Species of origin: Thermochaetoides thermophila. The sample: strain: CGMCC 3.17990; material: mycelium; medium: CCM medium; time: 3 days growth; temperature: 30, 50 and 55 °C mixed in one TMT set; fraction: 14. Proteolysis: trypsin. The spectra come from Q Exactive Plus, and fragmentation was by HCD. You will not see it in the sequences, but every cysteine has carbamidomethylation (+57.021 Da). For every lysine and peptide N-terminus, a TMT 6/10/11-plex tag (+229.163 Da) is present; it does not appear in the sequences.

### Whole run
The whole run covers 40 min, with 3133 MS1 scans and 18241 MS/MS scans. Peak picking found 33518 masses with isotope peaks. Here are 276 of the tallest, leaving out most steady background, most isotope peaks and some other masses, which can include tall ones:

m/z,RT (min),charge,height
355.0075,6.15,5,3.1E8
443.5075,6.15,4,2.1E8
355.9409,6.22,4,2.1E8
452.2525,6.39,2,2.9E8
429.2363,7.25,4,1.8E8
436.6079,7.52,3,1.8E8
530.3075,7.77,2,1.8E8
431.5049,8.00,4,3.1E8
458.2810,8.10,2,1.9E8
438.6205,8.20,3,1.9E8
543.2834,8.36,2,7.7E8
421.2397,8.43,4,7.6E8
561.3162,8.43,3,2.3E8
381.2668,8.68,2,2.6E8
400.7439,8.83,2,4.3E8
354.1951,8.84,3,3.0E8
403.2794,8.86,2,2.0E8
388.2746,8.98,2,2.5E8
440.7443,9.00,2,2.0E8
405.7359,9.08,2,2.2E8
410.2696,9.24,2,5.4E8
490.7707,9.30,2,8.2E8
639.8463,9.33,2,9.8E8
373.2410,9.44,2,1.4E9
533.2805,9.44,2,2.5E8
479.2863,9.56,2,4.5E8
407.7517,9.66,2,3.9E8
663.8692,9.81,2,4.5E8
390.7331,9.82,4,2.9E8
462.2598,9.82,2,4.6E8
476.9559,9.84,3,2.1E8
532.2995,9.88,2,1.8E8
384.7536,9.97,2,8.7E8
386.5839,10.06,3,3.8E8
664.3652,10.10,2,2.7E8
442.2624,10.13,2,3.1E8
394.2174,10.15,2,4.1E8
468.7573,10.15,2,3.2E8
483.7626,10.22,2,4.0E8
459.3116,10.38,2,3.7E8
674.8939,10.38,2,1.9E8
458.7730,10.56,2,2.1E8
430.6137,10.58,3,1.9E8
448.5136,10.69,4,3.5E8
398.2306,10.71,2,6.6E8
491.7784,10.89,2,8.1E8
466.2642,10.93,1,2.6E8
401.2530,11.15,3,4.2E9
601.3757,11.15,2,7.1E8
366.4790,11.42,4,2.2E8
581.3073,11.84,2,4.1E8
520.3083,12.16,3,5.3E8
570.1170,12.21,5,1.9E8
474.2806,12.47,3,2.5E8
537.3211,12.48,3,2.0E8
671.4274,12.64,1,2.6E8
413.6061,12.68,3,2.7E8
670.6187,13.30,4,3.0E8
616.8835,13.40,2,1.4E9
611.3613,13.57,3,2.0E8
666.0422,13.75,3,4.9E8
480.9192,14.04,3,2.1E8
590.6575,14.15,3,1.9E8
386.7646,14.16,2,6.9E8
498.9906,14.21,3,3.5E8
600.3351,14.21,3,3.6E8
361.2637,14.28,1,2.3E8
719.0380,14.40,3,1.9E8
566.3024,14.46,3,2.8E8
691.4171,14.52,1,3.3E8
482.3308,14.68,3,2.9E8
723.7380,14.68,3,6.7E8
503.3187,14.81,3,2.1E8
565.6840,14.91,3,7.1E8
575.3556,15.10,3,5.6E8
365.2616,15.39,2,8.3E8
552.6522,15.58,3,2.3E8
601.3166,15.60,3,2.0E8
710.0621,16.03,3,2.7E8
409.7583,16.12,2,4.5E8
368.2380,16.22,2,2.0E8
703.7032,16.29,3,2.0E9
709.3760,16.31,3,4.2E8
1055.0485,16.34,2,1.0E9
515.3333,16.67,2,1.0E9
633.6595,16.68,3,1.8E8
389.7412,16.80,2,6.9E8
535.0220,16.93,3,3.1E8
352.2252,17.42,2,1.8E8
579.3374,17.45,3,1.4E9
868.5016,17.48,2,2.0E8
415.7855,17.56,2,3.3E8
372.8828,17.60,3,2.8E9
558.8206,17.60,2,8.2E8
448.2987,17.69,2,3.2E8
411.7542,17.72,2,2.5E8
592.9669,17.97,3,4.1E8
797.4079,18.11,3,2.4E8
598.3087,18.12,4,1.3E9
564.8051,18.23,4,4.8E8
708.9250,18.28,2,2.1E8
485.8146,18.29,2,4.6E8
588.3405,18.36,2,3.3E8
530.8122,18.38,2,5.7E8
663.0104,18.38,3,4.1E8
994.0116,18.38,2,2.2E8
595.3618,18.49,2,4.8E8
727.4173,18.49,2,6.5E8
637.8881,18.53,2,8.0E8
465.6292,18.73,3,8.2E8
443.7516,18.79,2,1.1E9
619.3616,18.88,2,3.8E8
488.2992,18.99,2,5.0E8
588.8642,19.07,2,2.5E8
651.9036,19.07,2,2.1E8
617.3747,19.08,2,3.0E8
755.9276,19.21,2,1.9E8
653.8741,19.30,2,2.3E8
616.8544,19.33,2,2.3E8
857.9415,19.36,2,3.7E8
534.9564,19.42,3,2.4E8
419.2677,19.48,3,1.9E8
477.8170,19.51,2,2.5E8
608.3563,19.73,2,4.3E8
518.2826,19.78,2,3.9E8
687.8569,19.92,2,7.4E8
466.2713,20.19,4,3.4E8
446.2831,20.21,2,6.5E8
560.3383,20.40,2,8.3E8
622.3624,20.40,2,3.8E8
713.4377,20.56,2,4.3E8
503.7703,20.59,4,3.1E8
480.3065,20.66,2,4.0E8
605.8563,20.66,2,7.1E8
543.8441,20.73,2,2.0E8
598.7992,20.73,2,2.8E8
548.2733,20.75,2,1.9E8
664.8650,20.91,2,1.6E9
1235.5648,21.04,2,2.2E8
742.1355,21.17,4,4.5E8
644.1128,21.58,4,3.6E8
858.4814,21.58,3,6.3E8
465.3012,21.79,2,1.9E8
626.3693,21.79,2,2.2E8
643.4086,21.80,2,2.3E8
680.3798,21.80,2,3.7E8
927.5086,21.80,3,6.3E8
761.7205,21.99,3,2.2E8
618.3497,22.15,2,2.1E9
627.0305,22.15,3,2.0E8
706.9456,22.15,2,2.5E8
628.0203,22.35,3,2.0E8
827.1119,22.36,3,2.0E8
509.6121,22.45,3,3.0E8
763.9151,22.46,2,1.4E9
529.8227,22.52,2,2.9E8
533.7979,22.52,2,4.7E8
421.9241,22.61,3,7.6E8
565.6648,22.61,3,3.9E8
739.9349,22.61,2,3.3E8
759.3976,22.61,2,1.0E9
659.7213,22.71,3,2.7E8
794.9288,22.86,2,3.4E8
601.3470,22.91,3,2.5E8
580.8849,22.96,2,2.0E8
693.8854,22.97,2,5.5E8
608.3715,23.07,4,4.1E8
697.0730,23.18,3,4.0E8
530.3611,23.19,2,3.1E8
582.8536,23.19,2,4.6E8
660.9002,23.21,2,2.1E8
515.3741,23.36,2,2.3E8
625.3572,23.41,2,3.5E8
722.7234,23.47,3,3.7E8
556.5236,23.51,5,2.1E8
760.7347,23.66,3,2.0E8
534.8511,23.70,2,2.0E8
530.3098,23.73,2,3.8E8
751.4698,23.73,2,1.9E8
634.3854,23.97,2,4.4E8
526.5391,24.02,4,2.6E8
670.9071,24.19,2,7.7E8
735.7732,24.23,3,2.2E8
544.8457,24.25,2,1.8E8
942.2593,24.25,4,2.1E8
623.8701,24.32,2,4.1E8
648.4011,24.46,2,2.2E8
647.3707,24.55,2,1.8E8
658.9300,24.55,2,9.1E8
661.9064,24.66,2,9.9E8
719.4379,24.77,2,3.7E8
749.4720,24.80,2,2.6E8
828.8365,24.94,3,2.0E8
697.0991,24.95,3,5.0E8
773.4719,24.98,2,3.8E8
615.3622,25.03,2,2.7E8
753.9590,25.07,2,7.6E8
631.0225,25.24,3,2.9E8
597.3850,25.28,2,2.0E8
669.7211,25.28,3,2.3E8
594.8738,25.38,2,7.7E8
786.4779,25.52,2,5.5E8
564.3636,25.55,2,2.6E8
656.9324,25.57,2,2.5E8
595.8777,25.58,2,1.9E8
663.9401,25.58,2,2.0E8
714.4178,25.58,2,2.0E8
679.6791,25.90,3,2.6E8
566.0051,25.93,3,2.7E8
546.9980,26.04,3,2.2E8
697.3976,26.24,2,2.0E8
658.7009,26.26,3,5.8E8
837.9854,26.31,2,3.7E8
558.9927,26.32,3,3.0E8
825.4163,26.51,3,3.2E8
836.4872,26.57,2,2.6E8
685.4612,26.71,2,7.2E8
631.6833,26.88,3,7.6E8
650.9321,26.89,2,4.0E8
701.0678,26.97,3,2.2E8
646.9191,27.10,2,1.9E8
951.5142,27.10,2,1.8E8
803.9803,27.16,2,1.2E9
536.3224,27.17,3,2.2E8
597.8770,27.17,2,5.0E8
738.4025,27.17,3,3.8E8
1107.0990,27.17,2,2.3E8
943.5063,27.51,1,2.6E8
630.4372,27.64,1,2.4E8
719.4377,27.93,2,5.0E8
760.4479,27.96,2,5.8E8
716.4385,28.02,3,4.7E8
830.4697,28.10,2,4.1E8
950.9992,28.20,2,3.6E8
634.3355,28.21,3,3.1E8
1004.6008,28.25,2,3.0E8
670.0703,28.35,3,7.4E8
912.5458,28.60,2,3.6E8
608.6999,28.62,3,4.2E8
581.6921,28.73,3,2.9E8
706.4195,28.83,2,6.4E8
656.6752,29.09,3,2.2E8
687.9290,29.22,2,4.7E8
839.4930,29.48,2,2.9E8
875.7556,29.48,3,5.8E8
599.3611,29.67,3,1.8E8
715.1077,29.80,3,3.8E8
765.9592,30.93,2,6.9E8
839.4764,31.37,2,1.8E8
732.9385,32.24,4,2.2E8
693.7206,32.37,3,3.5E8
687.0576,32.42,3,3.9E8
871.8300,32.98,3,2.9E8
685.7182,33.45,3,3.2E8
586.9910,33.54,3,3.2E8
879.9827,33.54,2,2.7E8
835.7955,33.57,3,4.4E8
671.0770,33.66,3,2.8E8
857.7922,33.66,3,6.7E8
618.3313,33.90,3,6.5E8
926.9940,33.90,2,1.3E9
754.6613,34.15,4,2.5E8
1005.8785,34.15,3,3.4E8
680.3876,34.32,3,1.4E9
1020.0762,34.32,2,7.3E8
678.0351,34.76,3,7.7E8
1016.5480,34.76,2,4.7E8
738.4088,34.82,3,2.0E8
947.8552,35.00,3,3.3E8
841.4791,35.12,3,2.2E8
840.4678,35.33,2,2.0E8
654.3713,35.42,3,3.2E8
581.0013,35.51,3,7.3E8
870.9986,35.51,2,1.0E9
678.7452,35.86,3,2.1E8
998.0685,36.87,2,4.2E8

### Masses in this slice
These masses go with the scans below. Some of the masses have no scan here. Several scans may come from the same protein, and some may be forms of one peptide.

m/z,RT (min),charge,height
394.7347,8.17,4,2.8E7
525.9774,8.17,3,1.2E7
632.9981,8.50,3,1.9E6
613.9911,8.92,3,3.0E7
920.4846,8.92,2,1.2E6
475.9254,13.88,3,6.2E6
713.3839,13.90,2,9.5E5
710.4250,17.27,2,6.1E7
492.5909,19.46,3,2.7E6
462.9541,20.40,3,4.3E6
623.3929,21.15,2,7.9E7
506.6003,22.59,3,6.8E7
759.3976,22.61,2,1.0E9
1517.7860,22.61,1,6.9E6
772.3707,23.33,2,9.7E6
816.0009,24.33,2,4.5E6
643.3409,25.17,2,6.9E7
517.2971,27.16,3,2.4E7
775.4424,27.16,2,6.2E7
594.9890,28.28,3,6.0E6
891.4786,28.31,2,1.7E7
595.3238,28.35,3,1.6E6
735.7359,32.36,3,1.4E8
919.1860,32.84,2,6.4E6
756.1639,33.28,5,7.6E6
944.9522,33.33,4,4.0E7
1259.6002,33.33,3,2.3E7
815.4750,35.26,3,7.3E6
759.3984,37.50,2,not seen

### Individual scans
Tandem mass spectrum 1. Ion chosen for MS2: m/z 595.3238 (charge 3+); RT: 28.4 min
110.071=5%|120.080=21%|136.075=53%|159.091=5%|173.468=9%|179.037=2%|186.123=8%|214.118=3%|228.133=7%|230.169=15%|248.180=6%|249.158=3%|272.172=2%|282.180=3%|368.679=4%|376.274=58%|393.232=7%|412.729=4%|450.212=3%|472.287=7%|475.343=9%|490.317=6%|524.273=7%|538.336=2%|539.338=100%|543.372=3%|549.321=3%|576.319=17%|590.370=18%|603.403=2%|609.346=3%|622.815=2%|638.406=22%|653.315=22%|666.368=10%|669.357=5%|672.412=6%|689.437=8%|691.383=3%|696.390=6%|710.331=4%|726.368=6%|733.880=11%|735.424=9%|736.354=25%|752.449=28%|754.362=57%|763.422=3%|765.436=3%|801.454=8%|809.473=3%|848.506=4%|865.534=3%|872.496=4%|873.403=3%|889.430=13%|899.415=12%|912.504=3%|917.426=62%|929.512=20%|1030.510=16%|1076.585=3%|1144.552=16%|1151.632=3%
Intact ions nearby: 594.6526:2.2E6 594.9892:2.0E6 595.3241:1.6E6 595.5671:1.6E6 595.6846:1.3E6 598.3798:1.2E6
Candidates, best first:
1. YMETYLNVYK at M+2 [0.99]
Protein: Acetyl-coenzyme A synthetase (CTHT_0004420, G0RZW2, Chaetomium thermophilum)
Matched peaks: 136.075 is immonium Y, 186.123 is NV-CO internal, 214.118 is NV internal, 228.133 is LN internal, 230.169 is intact tag, 376.274 is y1, 393.232 is b1, 524.273 is b2, 539.338 is y2, 638.406 is y3, 653.315 is b3, 726.368 is a4, 735.424 is y4-NH3, 736.354 is b4-H2O, 752.449 is y4, 754.362 is b4, 848.506 is y5-NH3, 865.534 is y5, 889.430 is a5, 899.415 is b5-H2O, 917.426 is b5, 1030.510 is b6, 1144.552 is b7

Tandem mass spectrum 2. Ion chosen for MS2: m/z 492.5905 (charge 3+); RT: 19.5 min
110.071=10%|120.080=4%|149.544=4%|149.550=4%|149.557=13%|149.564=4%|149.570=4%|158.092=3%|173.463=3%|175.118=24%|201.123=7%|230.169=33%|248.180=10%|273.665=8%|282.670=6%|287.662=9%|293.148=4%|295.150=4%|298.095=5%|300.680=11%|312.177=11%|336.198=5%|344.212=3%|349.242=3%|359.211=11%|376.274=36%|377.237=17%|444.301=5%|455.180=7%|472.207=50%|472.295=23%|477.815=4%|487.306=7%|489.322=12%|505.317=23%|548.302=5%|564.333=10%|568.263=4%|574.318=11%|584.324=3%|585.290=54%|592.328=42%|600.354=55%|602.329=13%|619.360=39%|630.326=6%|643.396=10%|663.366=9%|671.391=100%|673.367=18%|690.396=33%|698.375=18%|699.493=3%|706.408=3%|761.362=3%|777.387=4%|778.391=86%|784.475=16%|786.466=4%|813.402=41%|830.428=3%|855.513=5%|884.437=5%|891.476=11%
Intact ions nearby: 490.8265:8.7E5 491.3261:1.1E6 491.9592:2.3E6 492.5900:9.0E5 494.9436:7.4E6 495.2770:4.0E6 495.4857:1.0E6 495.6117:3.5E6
Candidates, best first:
1. FNTADIICHR [0.99]
Protein: lytic cellulose monooxygenase (C4-dehydrogenating) (CTHT_0025030, G0S5P8, Chaetomium thermophilum)
Matched peaks: 110.071 is immonium H, 120.080 is immonium F, 158.092 is y1-NH3, 175.118 is y1, 230.169 is intact tag, 293.148 is y4^2+, 295.150 is y2-NH3, 298.095 is CH internal, 312.177 is y2, 349.242 is a1, 377.237 is b1, 455.180 is y3-NH3, 472.207 is y3, 564.333 is a3, 568.263 is y4-NH3, 574.318 is b3-H2O, 585.290 is y4, 592.328 is b3, 663.366 is b4, 698.375 is y5, 761.362 is b5-NH3, 778.391 is b5, 813.402 is y6, 884.437 is y7, 891.476 is b6

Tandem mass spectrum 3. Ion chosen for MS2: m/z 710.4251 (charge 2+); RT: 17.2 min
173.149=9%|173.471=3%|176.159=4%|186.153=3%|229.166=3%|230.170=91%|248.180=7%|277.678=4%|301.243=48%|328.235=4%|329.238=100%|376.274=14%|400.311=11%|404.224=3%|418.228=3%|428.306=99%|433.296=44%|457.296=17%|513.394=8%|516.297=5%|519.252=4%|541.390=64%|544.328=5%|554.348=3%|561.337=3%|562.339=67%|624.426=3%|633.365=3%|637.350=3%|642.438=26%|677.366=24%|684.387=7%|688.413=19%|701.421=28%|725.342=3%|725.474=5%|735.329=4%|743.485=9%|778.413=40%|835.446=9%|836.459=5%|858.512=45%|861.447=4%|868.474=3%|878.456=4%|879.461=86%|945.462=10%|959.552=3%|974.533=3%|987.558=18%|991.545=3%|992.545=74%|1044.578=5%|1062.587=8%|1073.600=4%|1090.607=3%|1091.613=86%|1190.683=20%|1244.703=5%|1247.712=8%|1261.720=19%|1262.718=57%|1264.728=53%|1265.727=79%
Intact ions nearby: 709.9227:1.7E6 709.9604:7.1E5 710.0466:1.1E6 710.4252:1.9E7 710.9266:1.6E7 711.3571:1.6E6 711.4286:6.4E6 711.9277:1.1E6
Candidates, best first:
1. VVITTDEGK [0.99]
Protein: Acetyl-coenzyme A synthetase (CTHT_0004420, G0RZW2, Chaetomium thermophilum)
Matched peaks: 230.170 is intact tag, 301.243 is a1, 329.238 is b1, 376.274 is y1, 400.311 is a2, 428.306 is b2, 433.296 is y2, 513.394 is a3, 541.390 is b3, 544.328 is y3-H2O, 562.339 is y3, 624.426 is b4-H2O, 642.438 is b4, 677.366 is y4, 701.421 is p-H2O^2+, 725.474 is b5-H2O, 743.485 is b5, 778.413 is y5, 858.512 is b6, 861.447 is y6-H2O, 879.461 is y6, 974.533 is y7-H2O, 987.558 is b7, 992.545 is y7, 1044.578 is b8, 1073.600 is y8-H2O, 1091.613 is y8

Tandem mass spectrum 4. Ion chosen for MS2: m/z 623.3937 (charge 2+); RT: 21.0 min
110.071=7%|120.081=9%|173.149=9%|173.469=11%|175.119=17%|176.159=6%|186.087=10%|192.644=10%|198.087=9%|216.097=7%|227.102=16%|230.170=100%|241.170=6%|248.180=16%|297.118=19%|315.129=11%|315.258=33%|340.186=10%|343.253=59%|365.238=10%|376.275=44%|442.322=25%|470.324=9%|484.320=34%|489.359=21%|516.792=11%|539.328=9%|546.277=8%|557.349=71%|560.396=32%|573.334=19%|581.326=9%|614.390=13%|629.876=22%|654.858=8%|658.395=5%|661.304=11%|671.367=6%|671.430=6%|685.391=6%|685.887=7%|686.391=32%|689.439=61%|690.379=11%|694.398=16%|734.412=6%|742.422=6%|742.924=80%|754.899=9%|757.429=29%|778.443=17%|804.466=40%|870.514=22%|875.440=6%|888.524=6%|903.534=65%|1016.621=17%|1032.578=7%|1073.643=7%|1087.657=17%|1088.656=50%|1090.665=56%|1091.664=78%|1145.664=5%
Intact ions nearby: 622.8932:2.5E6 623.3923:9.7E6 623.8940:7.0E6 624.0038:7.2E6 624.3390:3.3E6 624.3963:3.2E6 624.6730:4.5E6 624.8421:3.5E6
Candidates, best first:
1. IVDEALK [0.99]
Protein: Acetyl-coenzyme A synthetase (CTHT_0004420, G0RZW2, Chaetomium thermophilum)
Matched peaks: 230.170 is intact tag, 315.258 is a1, 343.253 is b1, 376.275 is y1, 442.322 is b2, 489.359 is y2, 557.349 is b3, 560.396 is y3, 614.390 is p-H2O^2+, 658.395 is a4, 671.430 is y4-H2O, 686.391 is b4, 689.439 is y4, 757.429 is b5, 804.466 is y5, 870.514 is b6, 903.534 is y6

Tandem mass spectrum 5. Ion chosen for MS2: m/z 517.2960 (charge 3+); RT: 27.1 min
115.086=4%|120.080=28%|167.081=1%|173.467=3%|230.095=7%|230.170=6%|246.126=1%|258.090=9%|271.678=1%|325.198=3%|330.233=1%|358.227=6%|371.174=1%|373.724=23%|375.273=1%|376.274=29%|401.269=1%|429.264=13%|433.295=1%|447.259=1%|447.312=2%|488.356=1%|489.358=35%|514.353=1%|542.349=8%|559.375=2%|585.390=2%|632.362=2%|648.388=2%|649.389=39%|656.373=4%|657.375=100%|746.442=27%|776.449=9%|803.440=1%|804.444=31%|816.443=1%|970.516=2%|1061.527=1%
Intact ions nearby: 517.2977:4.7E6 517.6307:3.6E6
Candidates, best first:
1. QALDFPCLK [0.99]
Protein: cyclin-dependent kinase (CTHT_0036610, G0S7K2, Chaetomium thermophilum)
Matched peaks: 120.080 is immonium F, 230.095 is PC-CO internal, 230.170 is intact tag, 258.090 is PC internal, 325.198 is y3^2+, 330.233 is a1, 358.227 is b1, 371.174 is PCL internal, 373.724 is y4^2+, 376.274 is y1, 401.269 is a2, 429.264 is b2, 447.259 is y5^2+, 489.358 is y2, 514.353 is a3, 542.349 is b3, 632.362 is y3-NH3, 649.389 is y3, 657.375 is b4, 746.442 is y4, 776.449 is a5, 804.444 is b5, 1061.527 is b7

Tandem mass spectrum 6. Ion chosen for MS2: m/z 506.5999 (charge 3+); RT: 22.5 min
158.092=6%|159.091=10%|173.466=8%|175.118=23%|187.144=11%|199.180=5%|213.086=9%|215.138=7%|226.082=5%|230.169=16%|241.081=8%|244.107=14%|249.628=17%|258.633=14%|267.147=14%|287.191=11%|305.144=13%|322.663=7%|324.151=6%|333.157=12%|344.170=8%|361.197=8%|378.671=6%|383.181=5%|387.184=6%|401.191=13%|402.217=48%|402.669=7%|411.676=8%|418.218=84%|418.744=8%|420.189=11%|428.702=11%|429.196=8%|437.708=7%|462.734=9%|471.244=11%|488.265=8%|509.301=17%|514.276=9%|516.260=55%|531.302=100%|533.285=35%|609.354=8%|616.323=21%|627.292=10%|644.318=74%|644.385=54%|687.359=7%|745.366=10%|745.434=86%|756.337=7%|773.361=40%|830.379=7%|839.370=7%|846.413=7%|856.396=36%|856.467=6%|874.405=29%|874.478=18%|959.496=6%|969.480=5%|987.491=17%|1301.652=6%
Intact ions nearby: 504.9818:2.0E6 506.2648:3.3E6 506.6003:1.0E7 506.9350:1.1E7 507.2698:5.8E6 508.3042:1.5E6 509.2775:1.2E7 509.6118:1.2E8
Candidates, best first:
1. GN[Deamidated]NQETLIGWR [0.98]
Protein: lytic cellulose monooxygenase (C4-dehydrogenating) (CTHT_0025030, G0S5P8, Chaetomium thermophilum)
Matched peaks: 158.092 is y1-NH3, 159.091 is immonium W, 175.118 is y1, 187.144 is TL-CO internal, 215.138 is TL internal, 230.169 is intact tag, 244.107 is GW internal, 287.191 is b1, 344.170 is y2-NH3, 361.197 is y2, 401.191 is y3-NH3, 402.217 is b2, 418.218 is y3, 488.265 is a3, 514.276 is y4-NH3, 516.260 is b3, 531.302 is y4, 616.323 is a4, 627.292 is b4-NH3, 644.318 is b4, 644.385 is y5, 745.366 is a5, 745.434 is y6, 756.337 is b5-NH3, 773.361 is b5, 846.413 is a6, 856.396 is b6-H2O, 856.467 is y7-H2O, 874.405 is b6, 874.478 is y7, 959.496 is a7, 969.480 is b7-H2O, 987.491 is b7

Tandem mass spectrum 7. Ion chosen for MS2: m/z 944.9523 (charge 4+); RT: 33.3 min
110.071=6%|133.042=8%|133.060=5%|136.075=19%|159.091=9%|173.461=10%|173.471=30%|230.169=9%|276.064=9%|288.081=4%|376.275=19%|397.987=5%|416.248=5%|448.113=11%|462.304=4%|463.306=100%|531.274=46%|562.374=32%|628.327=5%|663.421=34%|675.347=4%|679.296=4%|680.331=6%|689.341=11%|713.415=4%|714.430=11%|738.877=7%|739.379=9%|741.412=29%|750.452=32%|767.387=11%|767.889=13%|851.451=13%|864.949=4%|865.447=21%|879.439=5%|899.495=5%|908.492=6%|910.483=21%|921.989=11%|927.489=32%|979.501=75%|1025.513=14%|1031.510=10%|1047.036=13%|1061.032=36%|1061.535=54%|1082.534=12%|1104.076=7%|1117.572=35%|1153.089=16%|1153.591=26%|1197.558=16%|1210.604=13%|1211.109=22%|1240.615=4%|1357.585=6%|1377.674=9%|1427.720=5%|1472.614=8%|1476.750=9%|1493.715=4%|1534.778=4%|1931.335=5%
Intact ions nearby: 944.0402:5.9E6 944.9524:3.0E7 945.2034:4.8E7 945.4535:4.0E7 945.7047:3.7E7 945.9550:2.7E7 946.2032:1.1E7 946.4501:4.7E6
Candidates, best first:
1. WDPIWPESHVGPVIDYLADCN[Deamidated]GDCSTVSK [0.99]
Protein: lytic cellulose monooxygenase (C4-dehydrogenating) (CTHT_0025030, G0S5P8, Chaetomium thermophilum)
Matched peaks: 110.071 is immonium H, 133.042 is immonium C(cam), 136.075 is immonium Y, 159.091 is immonium W, 230.169 is intact tag, 276.064 is DC internal, 288.081 is N[Deamidated]GD internal, 376.275 is y1, 416.248 is b1, 448.113 is DCN[Deamidated]G internal, 463.306 is y2, 531.274 is b2, 562.374 is y3, 628.327 is b3, 663.421 is y4, 679.296 is y10^2+, 680.331 is b9-H2O^2+, 689.341 is b9^2+, 713.415 is a4, 738.877 is b10^2+, 739.379 is b10^2+ 13C, 741.412 is b4, 750.452 is y5, 767.387 is b11^2+, 767.889 is b11^2+ 13C, 865.447 is b13^2+, 899.495 is a5, 910.483 is y6, 921.989 is b14^2+, 927.489 is b5, 979.501 is b15^2+, 1025.513 is y7, 1061.032 is b16^2+, 1061.535 is b16^2+ 13C, 1082.534 is y8, 1117.572 is b17^2+, 1153.089 is b18^2+, 1153.591 is b7, 1197.558 is y9, 1210.604 is b19^2+, 1211.109 is b19^2+ 13C, 1240.615 is b8, 1357.585 is y10, 1377.674 is b9, 1472.614 is y11, 1476.750 is b10

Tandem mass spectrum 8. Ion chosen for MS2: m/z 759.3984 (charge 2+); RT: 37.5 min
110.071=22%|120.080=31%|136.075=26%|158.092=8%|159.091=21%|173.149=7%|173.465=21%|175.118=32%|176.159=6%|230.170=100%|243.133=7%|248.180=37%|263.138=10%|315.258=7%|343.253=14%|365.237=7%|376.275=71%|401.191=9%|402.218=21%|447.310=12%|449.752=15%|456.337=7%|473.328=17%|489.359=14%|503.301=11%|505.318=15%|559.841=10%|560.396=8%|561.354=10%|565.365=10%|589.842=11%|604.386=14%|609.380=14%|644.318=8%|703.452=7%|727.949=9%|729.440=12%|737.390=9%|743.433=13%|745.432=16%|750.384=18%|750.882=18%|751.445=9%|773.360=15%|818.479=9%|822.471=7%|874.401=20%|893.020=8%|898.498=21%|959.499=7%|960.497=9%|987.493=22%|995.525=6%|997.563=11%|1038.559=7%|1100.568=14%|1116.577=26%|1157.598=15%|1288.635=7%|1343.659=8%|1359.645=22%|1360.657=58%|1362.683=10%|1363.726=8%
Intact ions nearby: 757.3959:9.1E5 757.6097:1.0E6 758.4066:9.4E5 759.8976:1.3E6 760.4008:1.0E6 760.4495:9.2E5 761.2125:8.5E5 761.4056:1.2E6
Same neutral mass as scan 6, in a different charge state, but 15 min later. Shared peaks include scan 6's b2, b4, b5, b6, b7, y1 and y6.
Candidates, best first:
1. GN[Deamidated]NQETLIGWR [0.98]
Protein: lytic cellulose monooxygenase (C4-dehydrogenating) (CTHT_0025030, G0S5P8, Chaetomium thermophilum)
Matched peaks: 158.092 is y1-NH3, 159.091 is immonium W, 175.118 is y1, 230.170 is intact tag, 401.191 is y3-NH3, 402.218 is b2, 644.318 is b4, 745.432 is y6, 750.384 is p-H2O^2+, 750.882 is p-NH3^2+, 773.360 is b5, 874.401 is b6, 959.499 is a7, 987.493 is b7, 1100.568 is b8, 1116.577 is y9, 1157.598 is b9

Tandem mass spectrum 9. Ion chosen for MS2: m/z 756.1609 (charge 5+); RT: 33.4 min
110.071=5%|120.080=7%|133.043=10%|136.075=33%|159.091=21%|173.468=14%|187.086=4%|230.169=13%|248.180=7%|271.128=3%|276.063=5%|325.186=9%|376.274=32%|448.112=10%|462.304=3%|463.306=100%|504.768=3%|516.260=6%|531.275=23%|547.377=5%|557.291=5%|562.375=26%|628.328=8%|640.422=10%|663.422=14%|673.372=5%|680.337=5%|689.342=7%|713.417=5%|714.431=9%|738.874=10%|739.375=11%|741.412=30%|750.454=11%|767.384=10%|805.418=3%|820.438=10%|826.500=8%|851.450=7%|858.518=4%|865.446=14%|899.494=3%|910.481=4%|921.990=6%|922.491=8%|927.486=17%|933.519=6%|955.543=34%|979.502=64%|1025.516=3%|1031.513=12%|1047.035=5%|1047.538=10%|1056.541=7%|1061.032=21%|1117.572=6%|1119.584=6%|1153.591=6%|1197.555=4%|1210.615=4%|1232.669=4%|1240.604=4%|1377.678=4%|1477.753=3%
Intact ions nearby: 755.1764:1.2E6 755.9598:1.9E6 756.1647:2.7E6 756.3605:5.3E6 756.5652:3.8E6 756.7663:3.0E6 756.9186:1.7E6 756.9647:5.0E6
The same neutral mass as scan 7, at another charge and at about the same time. Recurring here: scan 7's y1, y2, y3, y4, y5, y6, y7 and y9.
Candidates, best first:
1. WDPIWPESHVGPVIDYLADCN[Deamidated]GDCSTVSK [0.90]
Protein: lytic cellulose monooxygenase (C4-dehydrogenating) (CTHT_0025030, G0S5P8, Chaetomium thermophilum)
Matched peaks: 110.071 is immonium H, 133.043 is immonium C(cam), 136.075 is immonium Y, 159.091 is immonium W, 230.169 is intact tag, 276.063 is DC internal, 376.274 is y1, 448.112 is DCN[Deamidated]G internal, 463.306 is y2, 531.275 is b2, 562.375 is y3, 628.328 is b3, 663.422 is y4, 680.337 is b9-H2O^2+, 689.342 is b9^2+, 713.417 is a4, 738.874 is b10^2+, 739.375 is b10^2+ 13C, 741.412 is b4, 750.454 is y5, 767.384 is b11^2+, 865.446 is b13^2+, 899.494 is a5, 910.481 is y6, 921.990 is b14^2+, 922.491 is b14^2+ 13C, 927.486 is b5, 979.502 is b15^2+, 1025.516 is y7, 1061.032 is b16^2+, 1117.572 is b17^2+, 1153.591 is b7, 1197.555 is y9, 1210.615 is b19^2+, 1240.604 is b8, 1377.678 is b9

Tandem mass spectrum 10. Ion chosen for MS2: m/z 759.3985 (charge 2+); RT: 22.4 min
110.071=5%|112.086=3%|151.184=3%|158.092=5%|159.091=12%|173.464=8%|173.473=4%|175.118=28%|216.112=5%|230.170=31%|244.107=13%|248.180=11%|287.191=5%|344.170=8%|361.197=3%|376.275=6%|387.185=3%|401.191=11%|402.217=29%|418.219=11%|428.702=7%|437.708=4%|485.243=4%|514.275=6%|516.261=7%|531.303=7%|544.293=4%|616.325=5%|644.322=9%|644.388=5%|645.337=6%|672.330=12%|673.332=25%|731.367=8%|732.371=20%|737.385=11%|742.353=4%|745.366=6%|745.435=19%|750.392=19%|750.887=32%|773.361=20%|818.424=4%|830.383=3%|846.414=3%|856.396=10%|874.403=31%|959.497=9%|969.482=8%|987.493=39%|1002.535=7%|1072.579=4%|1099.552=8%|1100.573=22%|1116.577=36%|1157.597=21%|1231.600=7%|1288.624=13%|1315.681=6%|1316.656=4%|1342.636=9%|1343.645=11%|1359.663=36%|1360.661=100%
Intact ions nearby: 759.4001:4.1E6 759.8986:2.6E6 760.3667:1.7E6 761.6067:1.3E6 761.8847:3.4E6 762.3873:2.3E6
Same precursor as scan 8, but 15 min earlier. The peaks in common include scan 8's b5, b6, b7, b8, b9, y1, y6 and y9.
Candidates, best first:
1. GN[Deamidated]NQETLIGWR [0.99]
Protein: lytic cellulose monooxygenase (C4-dehydrogenating) (CTHT_0025030, G0S5P8, Chaetomium thermophilum)
Matched peaks: 112.086 is immonium R-NH3, 158.092 is y1-NH3, 159.091 is immonium W, 175.118 is y1, 216.112 is GW-CO internal, 230.170 is intact tag, 244.107 is GW internal, 287.191 is b1, 344.170 is y2-NH3, 361.197 is y2, 401.191 is y3-NH3, 402.217 is b2, 418.219 is y3, 514.275 is y4-NH3, 516.261 is b3, 531.303 is y4, 616.325 is a4, 644.322 is b4, 644.388 is y5, 745.366 is a5, 745.435 is y6, 750.392 is p-H2O^2+, 750.887 is p-NH3^2+, 773.361 is b5, 846.414 is a6, 856.396 is b6-H2O, 874.403 is b6, 959.497 is a7, 969.482 is b7-H2O, 987.493 is b7, 1002.535 is y8, 1072.579 is a8, 1099.552 is y9-NH3, 1100.573 is b8, 1116.577 is y9, 1157.597 is b9, 1231.600 is y10

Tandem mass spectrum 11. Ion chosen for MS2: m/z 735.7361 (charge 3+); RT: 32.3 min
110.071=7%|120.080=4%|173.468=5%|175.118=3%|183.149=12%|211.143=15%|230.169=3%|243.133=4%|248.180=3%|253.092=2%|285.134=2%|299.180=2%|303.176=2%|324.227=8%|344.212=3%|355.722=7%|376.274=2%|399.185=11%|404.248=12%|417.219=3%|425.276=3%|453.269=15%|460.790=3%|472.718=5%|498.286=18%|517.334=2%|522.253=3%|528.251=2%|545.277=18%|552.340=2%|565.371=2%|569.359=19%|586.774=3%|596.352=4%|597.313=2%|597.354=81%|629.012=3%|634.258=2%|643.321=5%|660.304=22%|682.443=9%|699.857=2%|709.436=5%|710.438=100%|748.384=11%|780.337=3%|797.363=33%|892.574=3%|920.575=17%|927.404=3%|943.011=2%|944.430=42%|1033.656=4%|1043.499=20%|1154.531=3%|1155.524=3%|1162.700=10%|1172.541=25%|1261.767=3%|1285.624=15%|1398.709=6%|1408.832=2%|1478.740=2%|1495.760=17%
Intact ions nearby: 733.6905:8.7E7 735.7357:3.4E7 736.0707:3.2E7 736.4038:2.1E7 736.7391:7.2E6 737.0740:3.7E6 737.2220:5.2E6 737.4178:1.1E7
Candidates, best first:
1. GGPGVIPLLEVFHDQNQR [0.99]
Protein: cyclin-dependent kinase (CTHT_0036610, G0S7K2, Chaetomium thermophilum)
Matched peaks: 110.071 is immonium H, 120.080 is immonium F, 175.118 is y1, 183.149 is IP-CO internal, 211.143 is IP internal, 230.169 is intact tag, 243.133 is LE internal, 253.092 is HD internal, 285.134 is FH internal, 303.176 is y2, 324.227 is IPL internal, 344.212 is b2, 399.185 is y6^2+, 417.219 is y3, 453.269 is PLLE internal, 472.718 is y7^2+, 498.286 is b4, 522.253 is y8^2+, 528.251 is y4-NH3, 545.277 is y4, 552.340 is PLLEV internal, 569.359 is a5, 586.774 is y9^2+, 597.354 is b5, 643.321 is y10^2+, 660.304 is y5, 682.443 is a6, 699.857 is y11^2+, 710.438 is b6, 748.384 is y12^2+, 780.337 is y6-NH3, 797.363 is y6, 892.574 is a8, 920.575 is b8, 927.404 is y7-NH3, 943.011 is b16-H2O^2+, 944.430 is y7, 1033.656 is b9, 1043.499 is y8, 1154.531 is y9-H2O, 1155.524 is y9-NH3, 1162.700 is b10, 1172.541 is y9, 1261.767 is b11, 1285.624 is y10, 1398.709 is y11, 1408.832 is b12, 1478.740 is y12-NH3, 1495.760 is y12

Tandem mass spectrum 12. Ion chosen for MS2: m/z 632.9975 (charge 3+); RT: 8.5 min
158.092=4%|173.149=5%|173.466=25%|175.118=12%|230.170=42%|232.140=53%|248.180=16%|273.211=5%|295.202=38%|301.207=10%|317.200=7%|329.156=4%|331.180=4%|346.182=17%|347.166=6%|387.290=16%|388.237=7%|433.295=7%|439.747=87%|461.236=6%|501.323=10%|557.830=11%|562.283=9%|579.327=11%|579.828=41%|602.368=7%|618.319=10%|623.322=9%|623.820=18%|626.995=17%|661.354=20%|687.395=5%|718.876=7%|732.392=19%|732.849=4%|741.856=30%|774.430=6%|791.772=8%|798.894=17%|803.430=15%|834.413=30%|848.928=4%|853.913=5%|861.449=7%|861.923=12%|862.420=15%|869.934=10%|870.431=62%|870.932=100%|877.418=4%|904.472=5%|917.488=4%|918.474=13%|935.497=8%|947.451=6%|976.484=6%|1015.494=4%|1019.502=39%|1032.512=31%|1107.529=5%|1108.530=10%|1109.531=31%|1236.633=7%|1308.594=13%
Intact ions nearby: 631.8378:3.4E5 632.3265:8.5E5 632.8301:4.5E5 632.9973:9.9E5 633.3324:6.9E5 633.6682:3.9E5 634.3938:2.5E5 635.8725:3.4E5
Candidates, best first: no peptide assigned

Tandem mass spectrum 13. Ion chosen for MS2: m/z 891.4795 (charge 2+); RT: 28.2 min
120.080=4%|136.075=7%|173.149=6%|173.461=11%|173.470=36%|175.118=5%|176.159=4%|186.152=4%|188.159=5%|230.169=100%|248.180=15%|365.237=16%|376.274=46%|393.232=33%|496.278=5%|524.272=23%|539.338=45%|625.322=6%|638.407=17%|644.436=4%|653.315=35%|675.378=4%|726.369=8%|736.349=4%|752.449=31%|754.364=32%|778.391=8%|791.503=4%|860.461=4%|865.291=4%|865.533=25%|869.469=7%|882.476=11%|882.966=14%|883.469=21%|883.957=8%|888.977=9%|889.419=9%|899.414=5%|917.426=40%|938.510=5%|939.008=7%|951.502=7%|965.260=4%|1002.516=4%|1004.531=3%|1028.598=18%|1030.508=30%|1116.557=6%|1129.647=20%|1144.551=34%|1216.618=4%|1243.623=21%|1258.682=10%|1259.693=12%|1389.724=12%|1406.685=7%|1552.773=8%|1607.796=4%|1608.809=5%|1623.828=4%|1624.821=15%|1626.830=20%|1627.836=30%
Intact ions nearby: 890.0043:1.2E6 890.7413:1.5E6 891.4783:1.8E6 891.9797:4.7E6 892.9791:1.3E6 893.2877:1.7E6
Candidates, best first:
1. YMETYLNVYK [0.99]
Protein: Acetyl-coenzyme A synthetase (CTHT_0004420, G0RZW2, Chaetomium thermophilum)
Matched peaks: 136.075 is immonium Y, 230.169 is intact tag, 365.237 is a1, 376.274 is y1, 393.232 is b1, 496.278 is a2, 524.272 is b2, 539.338 is y2, 625.322 is a3, 638.407 is y3, 653.315 is b3, 726.369 is a4, 736.349 is b4-H2O, 752.449 is y4, 754.364 is b4, 865.533 is y5, 882.476 is p-H2O^2+, 882.966 is p-NH3^2+, 883.469 is p-NH3^2+ 13C, 899.414 is b5-H2O, 917.426 is b5, 1002.516 is a6, 1028.598 is y6, 1030.508 is b6, 1116.557 is a7, 1129.647 is y7, 1144.551 is b7, 1243.623 is b8, 1258.682 is y8, 1259.693 is y8 13C, 1389.724 is y9, 1406.685 is b9

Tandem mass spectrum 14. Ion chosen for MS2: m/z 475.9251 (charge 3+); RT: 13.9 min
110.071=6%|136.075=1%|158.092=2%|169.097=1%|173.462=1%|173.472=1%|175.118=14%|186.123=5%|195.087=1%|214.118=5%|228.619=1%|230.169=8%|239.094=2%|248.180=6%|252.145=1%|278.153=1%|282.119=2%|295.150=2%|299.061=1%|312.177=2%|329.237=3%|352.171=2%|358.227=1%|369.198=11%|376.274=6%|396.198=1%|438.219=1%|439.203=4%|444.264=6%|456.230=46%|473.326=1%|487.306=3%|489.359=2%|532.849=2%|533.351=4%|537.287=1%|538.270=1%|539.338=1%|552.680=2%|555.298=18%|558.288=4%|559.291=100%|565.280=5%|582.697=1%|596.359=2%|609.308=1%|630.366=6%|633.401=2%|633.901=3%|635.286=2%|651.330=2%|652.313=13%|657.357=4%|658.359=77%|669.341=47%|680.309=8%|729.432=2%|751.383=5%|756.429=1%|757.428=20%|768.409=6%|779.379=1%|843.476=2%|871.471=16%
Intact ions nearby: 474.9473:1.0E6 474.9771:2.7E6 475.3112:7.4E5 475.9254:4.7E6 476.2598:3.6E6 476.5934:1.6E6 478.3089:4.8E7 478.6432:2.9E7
Candidates, best first:
1. VDDVVNVSGHR [0.99]
Protein: Acetyl-coenzyme A synthetase (CTHT_0004420, G0RZW2, Chaetomium thermophilum)
Matched peaks: 110.071 is immonium H, 158.092 is y1-NH3, 175.118 is y1, 186.123 is VN-CO internal, 195.087 is GH internal, 214.118 is VN internal, 228.619 is y4^2+, 230.169 is intact tag, 278.153 is y5^2+, 282.119 is SGH internal, 295.150 is y2-NH3, 312.177 is y2, 329.237 is b1, 352.171 is y3-NH3, 369.198 is y3, 438.219 is y4-H2O, 439.203 is y4-NH3, 444.264 is b2, 456.230 is y4, 537.287 is y5-H2O, 538.270 is y5-NH3, 555.298 is y5, 559.291 is b3, 630.366 is a4, 651.330 is y6-H2O, 652.313 is y6-NH3, 658.359 is b4, 669.341 is y6, 729.432 is a5, 751.383 is y7-NH3, 757.428 is b5, 768.409 is y7, 843.476 is a6, 871.471 is b6

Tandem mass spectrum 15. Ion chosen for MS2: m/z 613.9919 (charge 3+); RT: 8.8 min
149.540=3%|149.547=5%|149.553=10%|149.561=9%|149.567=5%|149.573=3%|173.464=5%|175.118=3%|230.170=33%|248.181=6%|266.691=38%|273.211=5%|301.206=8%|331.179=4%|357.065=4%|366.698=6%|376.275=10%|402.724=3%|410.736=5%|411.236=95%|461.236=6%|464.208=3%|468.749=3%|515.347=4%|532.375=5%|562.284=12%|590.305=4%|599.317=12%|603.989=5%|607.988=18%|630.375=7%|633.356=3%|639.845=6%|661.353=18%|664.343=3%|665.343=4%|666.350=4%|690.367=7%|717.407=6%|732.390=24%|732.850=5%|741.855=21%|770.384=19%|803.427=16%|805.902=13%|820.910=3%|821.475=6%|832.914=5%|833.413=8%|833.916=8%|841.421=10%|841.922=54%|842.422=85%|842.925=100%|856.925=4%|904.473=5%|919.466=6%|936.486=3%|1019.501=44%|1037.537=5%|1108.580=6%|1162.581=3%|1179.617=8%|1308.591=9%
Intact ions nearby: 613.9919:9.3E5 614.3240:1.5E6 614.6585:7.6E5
Candidates, best first:
1. ACTVAATDSSDRK [0.99]
Protein: Alkaline protease-like protein (CTHT_0040330, G0S9Y5, Chaetomium thermophilum)
Matched peaks: 230.170 is intact tag, 266.691 is y2^2+, 273.211 is a1, 301.206 is b1, 376.275 is y1, 402.724 is y5-NH3^2+, 411.236 is y5^2+, 461.236 is b2, 468.749 is y6^2+, 515.347 is y2-NH3, 532.375 is y2, 562.284 is b3, 590.305 is y9^2+, 607.988 is p-H2O^3+, 630.375 is y3-NH3, 633.356 is a4, 639.845 is y10^2+, 661.353 is b4, 690.367 is y11^2+, 717.407 is y4-NH3, 732.390 is b5, 732.850 is b12^2+, 770.384 is y12^2+, 803.427 is b6, 904.473 is b7, 919.466 is y6-NH3, 936.486 is y6, 1019.501 is b8, 1037.537 is y7, 1108.580 is y8, 1162.581 is y9-NH3, 1179.617 is y9, 1308.591 is b11

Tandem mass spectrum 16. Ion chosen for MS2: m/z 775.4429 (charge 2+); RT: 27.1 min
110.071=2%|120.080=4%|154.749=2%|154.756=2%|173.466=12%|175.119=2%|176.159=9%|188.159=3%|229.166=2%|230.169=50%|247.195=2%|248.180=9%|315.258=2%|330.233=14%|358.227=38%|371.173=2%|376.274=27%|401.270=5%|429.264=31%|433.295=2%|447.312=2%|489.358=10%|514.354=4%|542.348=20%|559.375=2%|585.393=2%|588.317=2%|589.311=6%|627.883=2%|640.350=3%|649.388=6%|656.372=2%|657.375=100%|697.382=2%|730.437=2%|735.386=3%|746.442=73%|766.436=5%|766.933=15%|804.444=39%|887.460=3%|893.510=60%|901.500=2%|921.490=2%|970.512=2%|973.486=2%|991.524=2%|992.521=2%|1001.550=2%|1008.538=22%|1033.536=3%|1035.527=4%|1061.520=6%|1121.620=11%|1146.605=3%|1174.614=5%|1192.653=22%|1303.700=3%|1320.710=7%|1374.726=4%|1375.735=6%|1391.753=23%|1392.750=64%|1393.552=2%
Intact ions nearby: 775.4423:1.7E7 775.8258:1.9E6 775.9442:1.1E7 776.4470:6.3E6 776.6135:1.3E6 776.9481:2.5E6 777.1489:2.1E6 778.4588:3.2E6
The same neutral mass as scan 5, at another charge and at about the same time. Shared peaks include that scan's b3, b4, b5, b7, y1, y2, y3 and y4.
Candidates, best first:
1. QALDFPCLK [0.99]
Protein: cyclin-dependent kinase (CTHT_0036610, G0S7K2, Chaetomium thermophilum)
Matched peaks: 120.080 is immonium F, 230.169 is intact tag, 330.233 is a1, 358.227 is b1, 371.173 is PCL internal, 376.274 is y1, 401.270 is a2, 429.264 is b2, 489.358 is y2, 514.354 is a3, 542.348 is b3, 588.317 is y8-NH3^2+, 640.350 is b4-NH3, 649.388 is y3, 657.375 is b4, 746.442 is y4, 766.436 is p-H2O^2+, 766.933 is p-NH3^2+, 804.444 is b5, 893.510 is y5, 901.500 is b6, 1008.538 is y6, 1033.536 is a7, 1061.520 is b7, 1121.620 is y7, 1174.614 is b8, 1192.653 is y8

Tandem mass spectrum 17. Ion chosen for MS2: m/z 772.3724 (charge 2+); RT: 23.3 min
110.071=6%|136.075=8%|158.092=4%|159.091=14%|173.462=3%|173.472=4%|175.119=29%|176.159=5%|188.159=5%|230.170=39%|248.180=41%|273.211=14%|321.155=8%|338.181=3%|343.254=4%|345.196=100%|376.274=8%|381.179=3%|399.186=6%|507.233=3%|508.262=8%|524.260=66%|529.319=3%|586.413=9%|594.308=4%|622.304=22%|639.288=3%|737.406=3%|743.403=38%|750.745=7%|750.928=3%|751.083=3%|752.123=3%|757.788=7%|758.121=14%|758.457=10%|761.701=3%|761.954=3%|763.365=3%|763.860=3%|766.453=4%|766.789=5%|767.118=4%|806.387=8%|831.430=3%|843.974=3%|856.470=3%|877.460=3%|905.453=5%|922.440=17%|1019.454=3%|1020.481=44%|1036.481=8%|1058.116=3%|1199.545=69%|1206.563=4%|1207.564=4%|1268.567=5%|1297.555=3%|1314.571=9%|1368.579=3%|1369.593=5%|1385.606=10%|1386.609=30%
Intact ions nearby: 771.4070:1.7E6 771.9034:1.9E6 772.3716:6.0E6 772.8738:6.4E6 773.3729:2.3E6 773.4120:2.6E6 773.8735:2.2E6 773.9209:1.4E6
Candidates, best first:
1. N[Deamidated]YNPSVDWYR [0.99]
Protein: lytic cellulose monooxygenase (C4-dehydrogenating) (CTHT_0025030, G0S5P8, Chaetomium thermophilum)
Matched peaks: 136.075 is immonium Y, 158.092 is y1-NH3, 159.091 is immonium W, 175.119 is y1, 230.170 is intact tag, 321.155 is y2-NH3, 338.181 is y2, 345.196 is b1, 399.186 is PSVD internal, 507.233 is y3-NH3, 508.262 is b2, 524.260 is y3, 594.308 is a3, 622.304 is b3, 639.288 is y4, 763.365 is p-H2O^2+, 763.860 is p-NH3^2+, 806.387 is b5, 877.460 is a6, 905.453 is b6, 922.440 is y7, 1019.454 is y8-NH3, 1020.481 is b7, 1036.481 is y8, 1199.545 is y9, 1206.563 is b8, 1207.564 is b8 13C

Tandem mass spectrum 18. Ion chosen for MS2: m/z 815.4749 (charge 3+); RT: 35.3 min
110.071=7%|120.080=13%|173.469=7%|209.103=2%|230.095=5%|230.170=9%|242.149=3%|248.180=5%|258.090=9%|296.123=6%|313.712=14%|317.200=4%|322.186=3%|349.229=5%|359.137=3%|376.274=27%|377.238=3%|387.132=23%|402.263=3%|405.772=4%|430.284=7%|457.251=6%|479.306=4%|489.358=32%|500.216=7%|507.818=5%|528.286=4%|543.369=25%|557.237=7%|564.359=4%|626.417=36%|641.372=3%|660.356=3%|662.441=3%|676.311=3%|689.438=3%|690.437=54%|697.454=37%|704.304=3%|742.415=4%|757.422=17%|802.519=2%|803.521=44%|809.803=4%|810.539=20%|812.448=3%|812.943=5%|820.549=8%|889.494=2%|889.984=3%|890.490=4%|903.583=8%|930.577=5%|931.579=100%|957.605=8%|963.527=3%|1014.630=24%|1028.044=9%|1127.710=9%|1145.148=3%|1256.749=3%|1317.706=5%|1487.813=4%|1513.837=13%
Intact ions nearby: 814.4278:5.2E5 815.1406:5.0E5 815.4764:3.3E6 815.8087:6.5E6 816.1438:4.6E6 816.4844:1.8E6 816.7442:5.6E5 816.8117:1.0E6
Candidates, best first:
1. SLLFLQPCELGFLAHLK [0.99]
Protein: ATP-dependent RNA helicase (CTHT_0000650, G0RYU9, Chaetomium thermophilum)
Matched peaks: 110.071 is immonium H, 120.080 is immonium F, 209.103 is AH internal, 230.095 is PC-CO internal, 230.170 is intact tag, 242.149 is LQ internal, 258.090 is PC internal, 313.712 is y3^2+, 317.200 is b1, 322.186 is LAH internal, 349.229 is y4^2+, 376.274 is y1, 387.132 is PCE internal, 405.772 is y5^2+, 430.284 is b2, 479.306 is y6^2+, 489.358 is y2, 500.216 is PCEL internal, 507.818 is y7^2+, 543.369 is b3, 557.237 is PCELG internal, 564.359 is y8^2+, 626.417 is y3, 662.441 is a4, 690.437 is b4, 697.454 is y4, 704.304 is PCELGF internal, 757.422 is y11^2+, 803.521 is b5, 809.803 is p-NH3^3+, 810.539 is y5, 812.448 is y12-H2O^2+, 812.943 is y12-NH3^2+, 903.583 is a6, 931.579 is b6, 957.605 is y6, 1014.630 is y7, 1127.710 is y8, 1256.749 is y9, 1317.706 is b9, 1487.813 is b11, 1513.837 is y11

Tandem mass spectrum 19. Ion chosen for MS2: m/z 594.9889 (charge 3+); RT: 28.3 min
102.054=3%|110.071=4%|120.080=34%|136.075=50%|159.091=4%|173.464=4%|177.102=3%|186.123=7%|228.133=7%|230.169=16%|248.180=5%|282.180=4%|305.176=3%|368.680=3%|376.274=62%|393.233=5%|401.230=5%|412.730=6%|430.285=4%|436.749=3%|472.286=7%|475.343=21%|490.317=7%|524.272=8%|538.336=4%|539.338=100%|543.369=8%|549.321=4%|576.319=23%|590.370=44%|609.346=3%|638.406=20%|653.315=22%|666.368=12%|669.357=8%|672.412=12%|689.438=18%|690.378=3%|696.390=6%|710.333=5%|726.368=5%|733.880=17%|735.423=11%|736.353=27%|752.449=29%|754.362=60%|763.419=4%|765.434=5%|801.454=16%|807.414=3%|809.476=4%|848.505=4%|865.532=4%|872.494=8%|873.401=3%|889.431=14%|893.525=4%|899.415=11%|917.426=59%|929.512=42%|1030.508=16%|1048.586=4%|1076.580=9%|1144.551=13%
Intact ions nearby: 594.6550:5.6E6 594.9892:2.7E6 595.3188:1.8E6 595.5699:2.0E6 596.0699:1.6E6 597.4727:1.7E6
Candidates, best first:
1. YMETYLNVYK at M+1 [0.99]
Protein: Acetyl-coenzyme A synthetase (CTHT_0004420, G0RZW2, Chaetomium thermophilum)
Matched peaks: 102.054 is immonium E, 136.075 is immonium Y, 228.133 is LN internal, 230.169 is intact tag, 376.274 is y1, 393.233 is b1, 524.272 is b2, 539.338 is y2, 638.406 is y3, 653.315 is b3, 726.368 is a4, 735.423 is y4-NH3, 736.353 is b4-H2O, 752.449 is y4, 754.362 is b4, 848.505 is y5-NH3, 865.532 is y5, 889.431 is a5, 899.415 is b5-H2O, 917.426 is b5, 1030.508 is b6, 1144.551 is b7

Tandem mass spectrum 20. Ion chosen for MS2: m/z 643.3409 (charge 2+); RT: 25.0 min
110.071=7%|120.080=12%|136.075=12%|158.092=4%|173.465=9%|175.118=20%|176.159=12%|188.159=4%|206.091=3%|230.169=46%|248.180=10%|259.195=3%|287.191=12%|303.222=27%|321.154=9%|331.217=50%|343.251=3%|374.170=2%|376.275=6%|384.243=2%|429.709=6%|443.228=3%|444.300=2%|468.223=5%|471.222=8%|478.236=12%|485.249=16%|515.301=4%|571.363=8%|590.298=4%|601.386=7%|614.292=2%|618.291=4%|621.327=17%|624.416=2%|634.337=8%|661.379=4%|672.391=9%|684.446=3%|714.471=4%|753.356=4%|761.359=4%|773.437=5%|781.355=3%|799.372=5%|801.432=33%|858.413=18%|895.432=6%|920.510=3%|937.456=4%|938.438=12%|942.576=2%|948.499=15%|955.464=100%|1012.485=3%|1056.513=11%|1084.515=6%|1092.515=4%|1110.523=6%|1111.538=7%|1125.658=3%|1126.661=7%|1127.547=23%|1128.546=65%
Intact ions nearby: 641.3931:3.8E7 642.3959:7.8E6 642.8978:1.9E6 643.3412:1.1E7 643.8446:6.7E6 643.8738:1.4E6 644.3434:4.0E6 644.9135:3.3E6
Candidates, best first:
1. TPPFEFYR [0.99]
Protein: cyclin-dependent kinase (CTHT_0036610, G0S7K2, Chaetomium thermophilum)
Matched peaks: 120.080 is immonium F, 136.075 is immonium Y, 158.092 is y1-NH3, 175.118 is y1, 230.169 is intact tag, 303.222 is a1, 321.154 is y2-NH3, 331.217 is b1, 374.170 is PFE internal, 429.709 is y6^2+, 468.223 is y3-NH3, 471.222 is PPFE internal, 478.236 is y7^2+, 485.249 is y3, 614.292 is y4, 618.291 is PPFEF internal, 634.337 is p-H2O^2+, 672.391 is b4, 761.359 is y5, 773.437 is a5, 781.355 is PPFEFY internal, 801.432 is b5, 858.413 is y6, 920.510 is a6, 937.456 is y7-H2O, 938.438 is y7-NH3, 948.499 is b6, 955.464 is y7

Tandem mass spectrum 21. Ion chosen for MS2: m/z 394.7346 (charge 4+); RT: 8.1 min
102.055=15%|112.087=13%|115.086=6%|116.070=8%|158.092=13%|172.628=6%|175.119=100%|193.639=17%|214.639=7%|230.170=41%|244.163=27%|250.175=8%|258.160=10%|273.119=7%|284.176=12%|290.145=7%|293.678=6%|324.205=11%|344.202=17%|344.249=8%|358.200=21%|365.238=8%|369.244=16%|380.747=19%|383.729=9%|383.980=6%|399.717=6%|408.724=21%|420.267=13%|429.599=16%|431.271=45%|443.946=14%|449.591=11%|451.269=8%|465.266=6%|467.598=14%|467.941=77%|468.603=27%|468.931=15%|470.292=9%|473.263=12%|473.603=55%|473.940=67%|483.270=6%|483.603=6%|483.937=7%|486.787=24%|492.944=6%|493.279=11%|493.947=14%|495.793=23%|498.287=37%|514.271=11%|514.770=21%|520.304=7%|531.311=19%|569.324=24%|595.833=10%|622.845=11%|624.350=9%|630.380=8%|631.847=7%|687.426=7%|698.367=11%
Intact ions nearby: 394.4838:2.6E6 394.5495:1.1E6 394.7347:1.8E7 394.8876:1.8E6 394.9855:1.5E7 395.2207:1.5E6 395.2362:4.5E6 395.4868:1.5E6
Candidates, best first:
1. REAETLKDR [0.99]
Protein: G protein beta subunit-like protein (CTHT_0026600, G0S6L1, Chaetomium thermophilum)
Matched peaks: 102.055 is immonium E, 112.087 is immonium R-NH3, 158.092 is y1-NH3, 175.119 is y1, 193.639 is b1^2+, 230.170 is intact tag, 258.160 is b2^2+, 273.119 is y2-NH3, 290.145 is y2, 293.678 is b3^2+, 324.205 is y3^2+, 358.200 is b4^2+, 380.747 is y4^2+, 399.717 is b5-H2O^2+, 408.724 is b5^2+, 429.599 is b7^3+, 431.271 is y5^2+, 465.266 is b6^2+, 467.941 is b8^3+, 486.787 is y6-H2O^2+, 495.793 is y6^2+, 498.287 is b2-NH3, 531.311 is y7^2+, 569.324 is b3-NH3, 595.833 is y8^2+, 630.380 is y3-NH3, 687.426 is TLKD internal, 698.367 is b4-NH3

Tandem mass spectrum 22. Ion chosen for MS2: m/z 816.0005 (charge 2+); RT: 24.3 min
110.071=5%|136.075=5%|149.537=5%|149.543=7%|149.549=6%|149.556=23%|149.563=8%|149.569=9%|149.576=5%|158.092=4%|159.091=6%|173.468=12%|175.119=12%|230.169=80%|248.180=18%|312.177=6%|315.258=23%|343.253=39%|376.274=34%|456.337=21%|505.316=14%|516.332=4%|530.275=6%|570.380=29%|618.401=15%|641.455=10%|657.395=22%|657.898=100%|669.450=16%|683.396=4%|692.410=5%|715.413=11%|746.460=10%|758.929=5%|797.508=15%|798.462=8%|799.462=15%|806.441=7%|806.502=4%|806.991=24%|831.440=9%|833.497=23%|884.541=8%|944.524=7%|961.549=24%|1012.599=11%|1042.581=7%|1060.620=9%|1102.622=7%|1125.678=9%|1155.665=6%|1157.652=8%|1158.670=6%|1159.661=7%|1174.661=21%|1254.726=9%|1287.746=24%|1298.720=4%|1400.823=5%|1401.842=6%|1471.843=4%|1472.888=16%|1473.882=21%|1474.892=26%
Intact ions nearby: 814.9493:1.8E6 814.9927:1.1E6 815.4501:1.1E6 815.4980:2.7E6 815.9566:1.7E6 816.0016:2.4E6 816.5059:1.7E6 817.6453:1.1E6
Candidates, best first:
1. ILNVQSQLEK at M+1 [0.99]
Protein: ATP-dependent RNA helicase (CTHT_0000650, G0RYU9, Chaetomium thermophilum)
Matched peaks: 230.169 is intact tag, 315.258 is a1, 343.253 is b1, 376.274 is y1, 456.337 is b2, 505.316 is y2, 570.380 is b3, 618.401 is y3, 641.455 is a4, 669.450 is b4, 746.460 is y4, 797.508 is b5, 806.502 is p-H2O^2+, 806.991 is p-NH3^2+, 833.497 is y5, 884.541 is b6, 944.524 is y6-NH3, 961.549 is y6, 1012.599 is b7, 1060.620 is y7, 1125.678 is b8, 1174.661 is y8, 1254.726 is b9, 1287.746 is y9

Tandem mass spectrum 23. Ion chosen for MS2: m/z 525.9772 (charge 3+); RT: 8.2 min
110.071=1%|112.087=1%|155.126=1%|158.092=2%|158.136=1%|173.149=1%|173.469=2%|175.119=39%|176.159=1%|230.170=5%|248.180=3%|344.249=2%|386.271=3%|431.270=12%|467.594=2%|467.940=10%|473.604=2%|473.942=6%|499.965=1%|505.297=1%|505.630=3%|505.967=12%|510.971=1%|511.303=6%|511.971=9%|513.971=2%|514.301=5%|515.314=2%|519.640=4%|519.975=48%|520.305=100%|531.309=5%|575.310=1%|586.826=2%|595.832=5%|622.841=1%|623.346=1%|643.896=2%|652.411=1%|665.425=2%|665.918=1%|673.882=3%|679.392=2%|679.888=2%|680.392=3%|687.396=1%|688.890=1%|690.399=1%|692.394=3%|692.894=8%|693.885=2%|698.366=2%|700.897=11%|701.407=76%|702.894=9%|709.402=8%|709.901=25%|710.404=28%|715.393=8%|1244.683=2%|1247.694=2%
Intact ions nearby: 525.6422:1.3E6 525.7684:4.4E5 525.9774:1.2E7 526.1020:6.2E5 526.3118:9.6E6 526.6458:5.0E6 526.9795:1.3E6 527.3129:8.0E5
Same neutral mass as scan 21, in a different charge state and at about the same time. Recurring here: that scan's y1, y5^2+, y7^2+ and y8^2+.
Candidates, best first:
1. REAETLKDR [0.98]
Protein: G protein beta subunit-like protein (CTHT_0026600, G0S6L1, Chaetomium thermophilum)
Matched peaks: 112.087 is immonium R-NH3, 158.092 is y1-NH3, 175.119 is y1, 230.170 is intact tag, 386.271 is b1, 431.270 is y5^2+, 515.314 is b2, 519.975 is p-H2O^3+, 520.305 is p-NH3^3+, 531.309 is y7^2+, 586.826 is y8-H2O^2+, 595.832 is y8^2+, 643.896 is b7^2+, 687.396 is a4, 692.894 is b8-NH3^2+, 698.366 is b4-NH3, 701.407 is b8^2+, 715.393 is b4

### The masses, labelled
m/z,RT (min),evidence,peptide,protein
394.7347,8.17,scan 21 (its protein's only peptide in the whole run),REAETLKDR,G protein beta subunit-like protein (G0S6L1) (rests on one peptide)
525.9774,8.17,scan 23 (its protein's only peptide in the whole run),REAETLKDR,G protein beta subunit-like protein (G0S6L1) (rests on one peptide)
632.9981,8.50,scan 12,unknown,-
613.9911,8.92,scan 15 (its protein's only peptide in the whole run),ACTVAATDSSDRK,Alkaline protease-like protein (G0S9Y5) (rests on one peptide)
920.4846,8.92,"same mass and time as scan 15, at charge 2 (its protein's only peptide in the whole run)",ACTVAATDSSDRK,Alkaline protease-like protein (G0S9Y5) (rests on one peptide)
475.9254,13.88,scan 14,VDDVVNVSGHR,Acetyl-coenzyme A synthetase (G0RZW2)
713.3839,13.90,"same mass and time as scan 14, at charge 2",VDDVVNVSGHR,Acetyl-coenzyme A synthetase (G0RZW2)
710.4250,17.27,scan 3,VVITTDEGK,Acetyl-coenzyme A synthetase (G0RZW2)
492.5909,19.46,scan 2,FNTADIICHR,lytic cellulose monooxygenase (C4-dehydrogenating) (G0S5P8)
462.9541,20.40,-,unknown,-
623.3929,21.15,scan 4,IVDEALK,Acetyl-coenzyme A synthetase (G0RZW2)
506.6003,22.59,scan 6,GN[Deamidated]NQETLIGWR,lytic cellulose monooxygenase (C4-dehydrogenating) (G0S5P8)
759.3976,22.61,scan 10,GN[Deamidated]NQETLIGWR,lytic cellulose monooxygenase (C4-dehydrogenating) (G0S5P8)
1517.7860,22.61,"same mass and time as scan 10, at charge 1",GN[Deamidated]NQETLIGWR,lytic cellulose monooxygenase (C4-dehydrogenating) (G0S5P8)
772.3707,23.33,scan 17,N[Deamidated]YNPSVDWYR,lytic cellulose monooxygenase (C4-dehydrogenating) (G0S5P8)
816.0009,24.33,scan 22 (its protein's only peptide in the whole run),ILNVQSQLEK at M+1,ATP-dependent RNA helicase (G0RYU9) (rests on one peptide)
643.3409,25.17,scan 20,TPPFEFYR,cyclin-dependent kinase (G0S7K2)
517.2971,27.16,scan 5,QALDFPCLK,cyclin-dependent kinase (G0S7K2)
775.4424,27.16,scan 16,QALDFPCLK,cyclin-dependent kinase (G0S7K2)
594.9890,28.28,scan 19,YMETYLNVYK at M+1,Acetyl-coenzyme A synthetase (G0RZW2)
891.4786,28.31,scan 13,YMETYLNVYK,Acetyl-coenzyme A synthetase (G0RZW2)
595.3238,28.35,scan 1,YMETYLNVYK at M+2,Acetyl-coenzyme A synthetase (G0RZW2)
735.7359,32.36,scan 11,GGPGVIPLLEVFHDQNQR,cyclin-dependent kinase (G0S7K2)
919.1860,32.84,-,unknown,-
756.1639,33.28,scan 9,WDPIWPESHVGPVIDYLADCN[Deamidated]GDCSTVSK,lytic cellulose monooxygenase (C4-dehydrogenating) (G0S5P8)
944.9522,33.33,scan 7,WDPIWPESHVGPVIDYLADCN[Deamidated]GDCSTVSK,lytic cellulose monooxygenase (C4-dehydrogenating) (G0S5P8)
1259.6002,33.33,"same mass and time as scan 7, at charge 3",WDPIWPESHVGPVIDYLADCN[Deamidated]GDCSTVSK,lytic cellulose monooxygenase (C4-dehydrogenating) (G0S5P8)
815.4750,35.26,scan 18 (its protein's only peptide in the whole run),SLLFLQPCELGFLAHLK,ATP-dependent RNA helicase (G0RYU9) (rests on one peptide)
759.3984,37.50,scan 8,GN[Deamidated]NQETLIGWR,lytic cellulose monooxygenase (C4-dehydrogenating) (G0S5P8)

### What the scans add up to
- Scans 1, 3, 4, 13, 14 and 19: 4 peptides of Acetyl-coenzyme A synthetase (CTHT_0004420, G0RZW2, Chaetomium thermophilum). These scans cover residues 565-573, 584-590, 867-876 and 899-909 of its 1034 residues.
- Scans 2, 6, 7, 8, 9, 10 and 17: 4 peptides of lytic cellulose monooxygenase (C4-dehydrogenating) (CTHT_0025030, G0S5P8, Chaetomium thermophilum). These scans cover residues 37-57, 71-80 and 101-129 of its 346 residues.
- Scans 5, 11, 16 and 20: 3 peptides of cyclin-dependent kinase (CTHT_0036610, G0S7K2, Chaetomium thermophilum). These scans cover residues 133-150, 328-335 and 375-383 of its 390 residues.
- Scans 18 and 22: 2 peptides of ATP-dependent RNA helicase (CTHT_0000650, G0RYU9, Chaetomium thermophilum). These scans cover residues 458-474 and 490-499 of its 556 residues.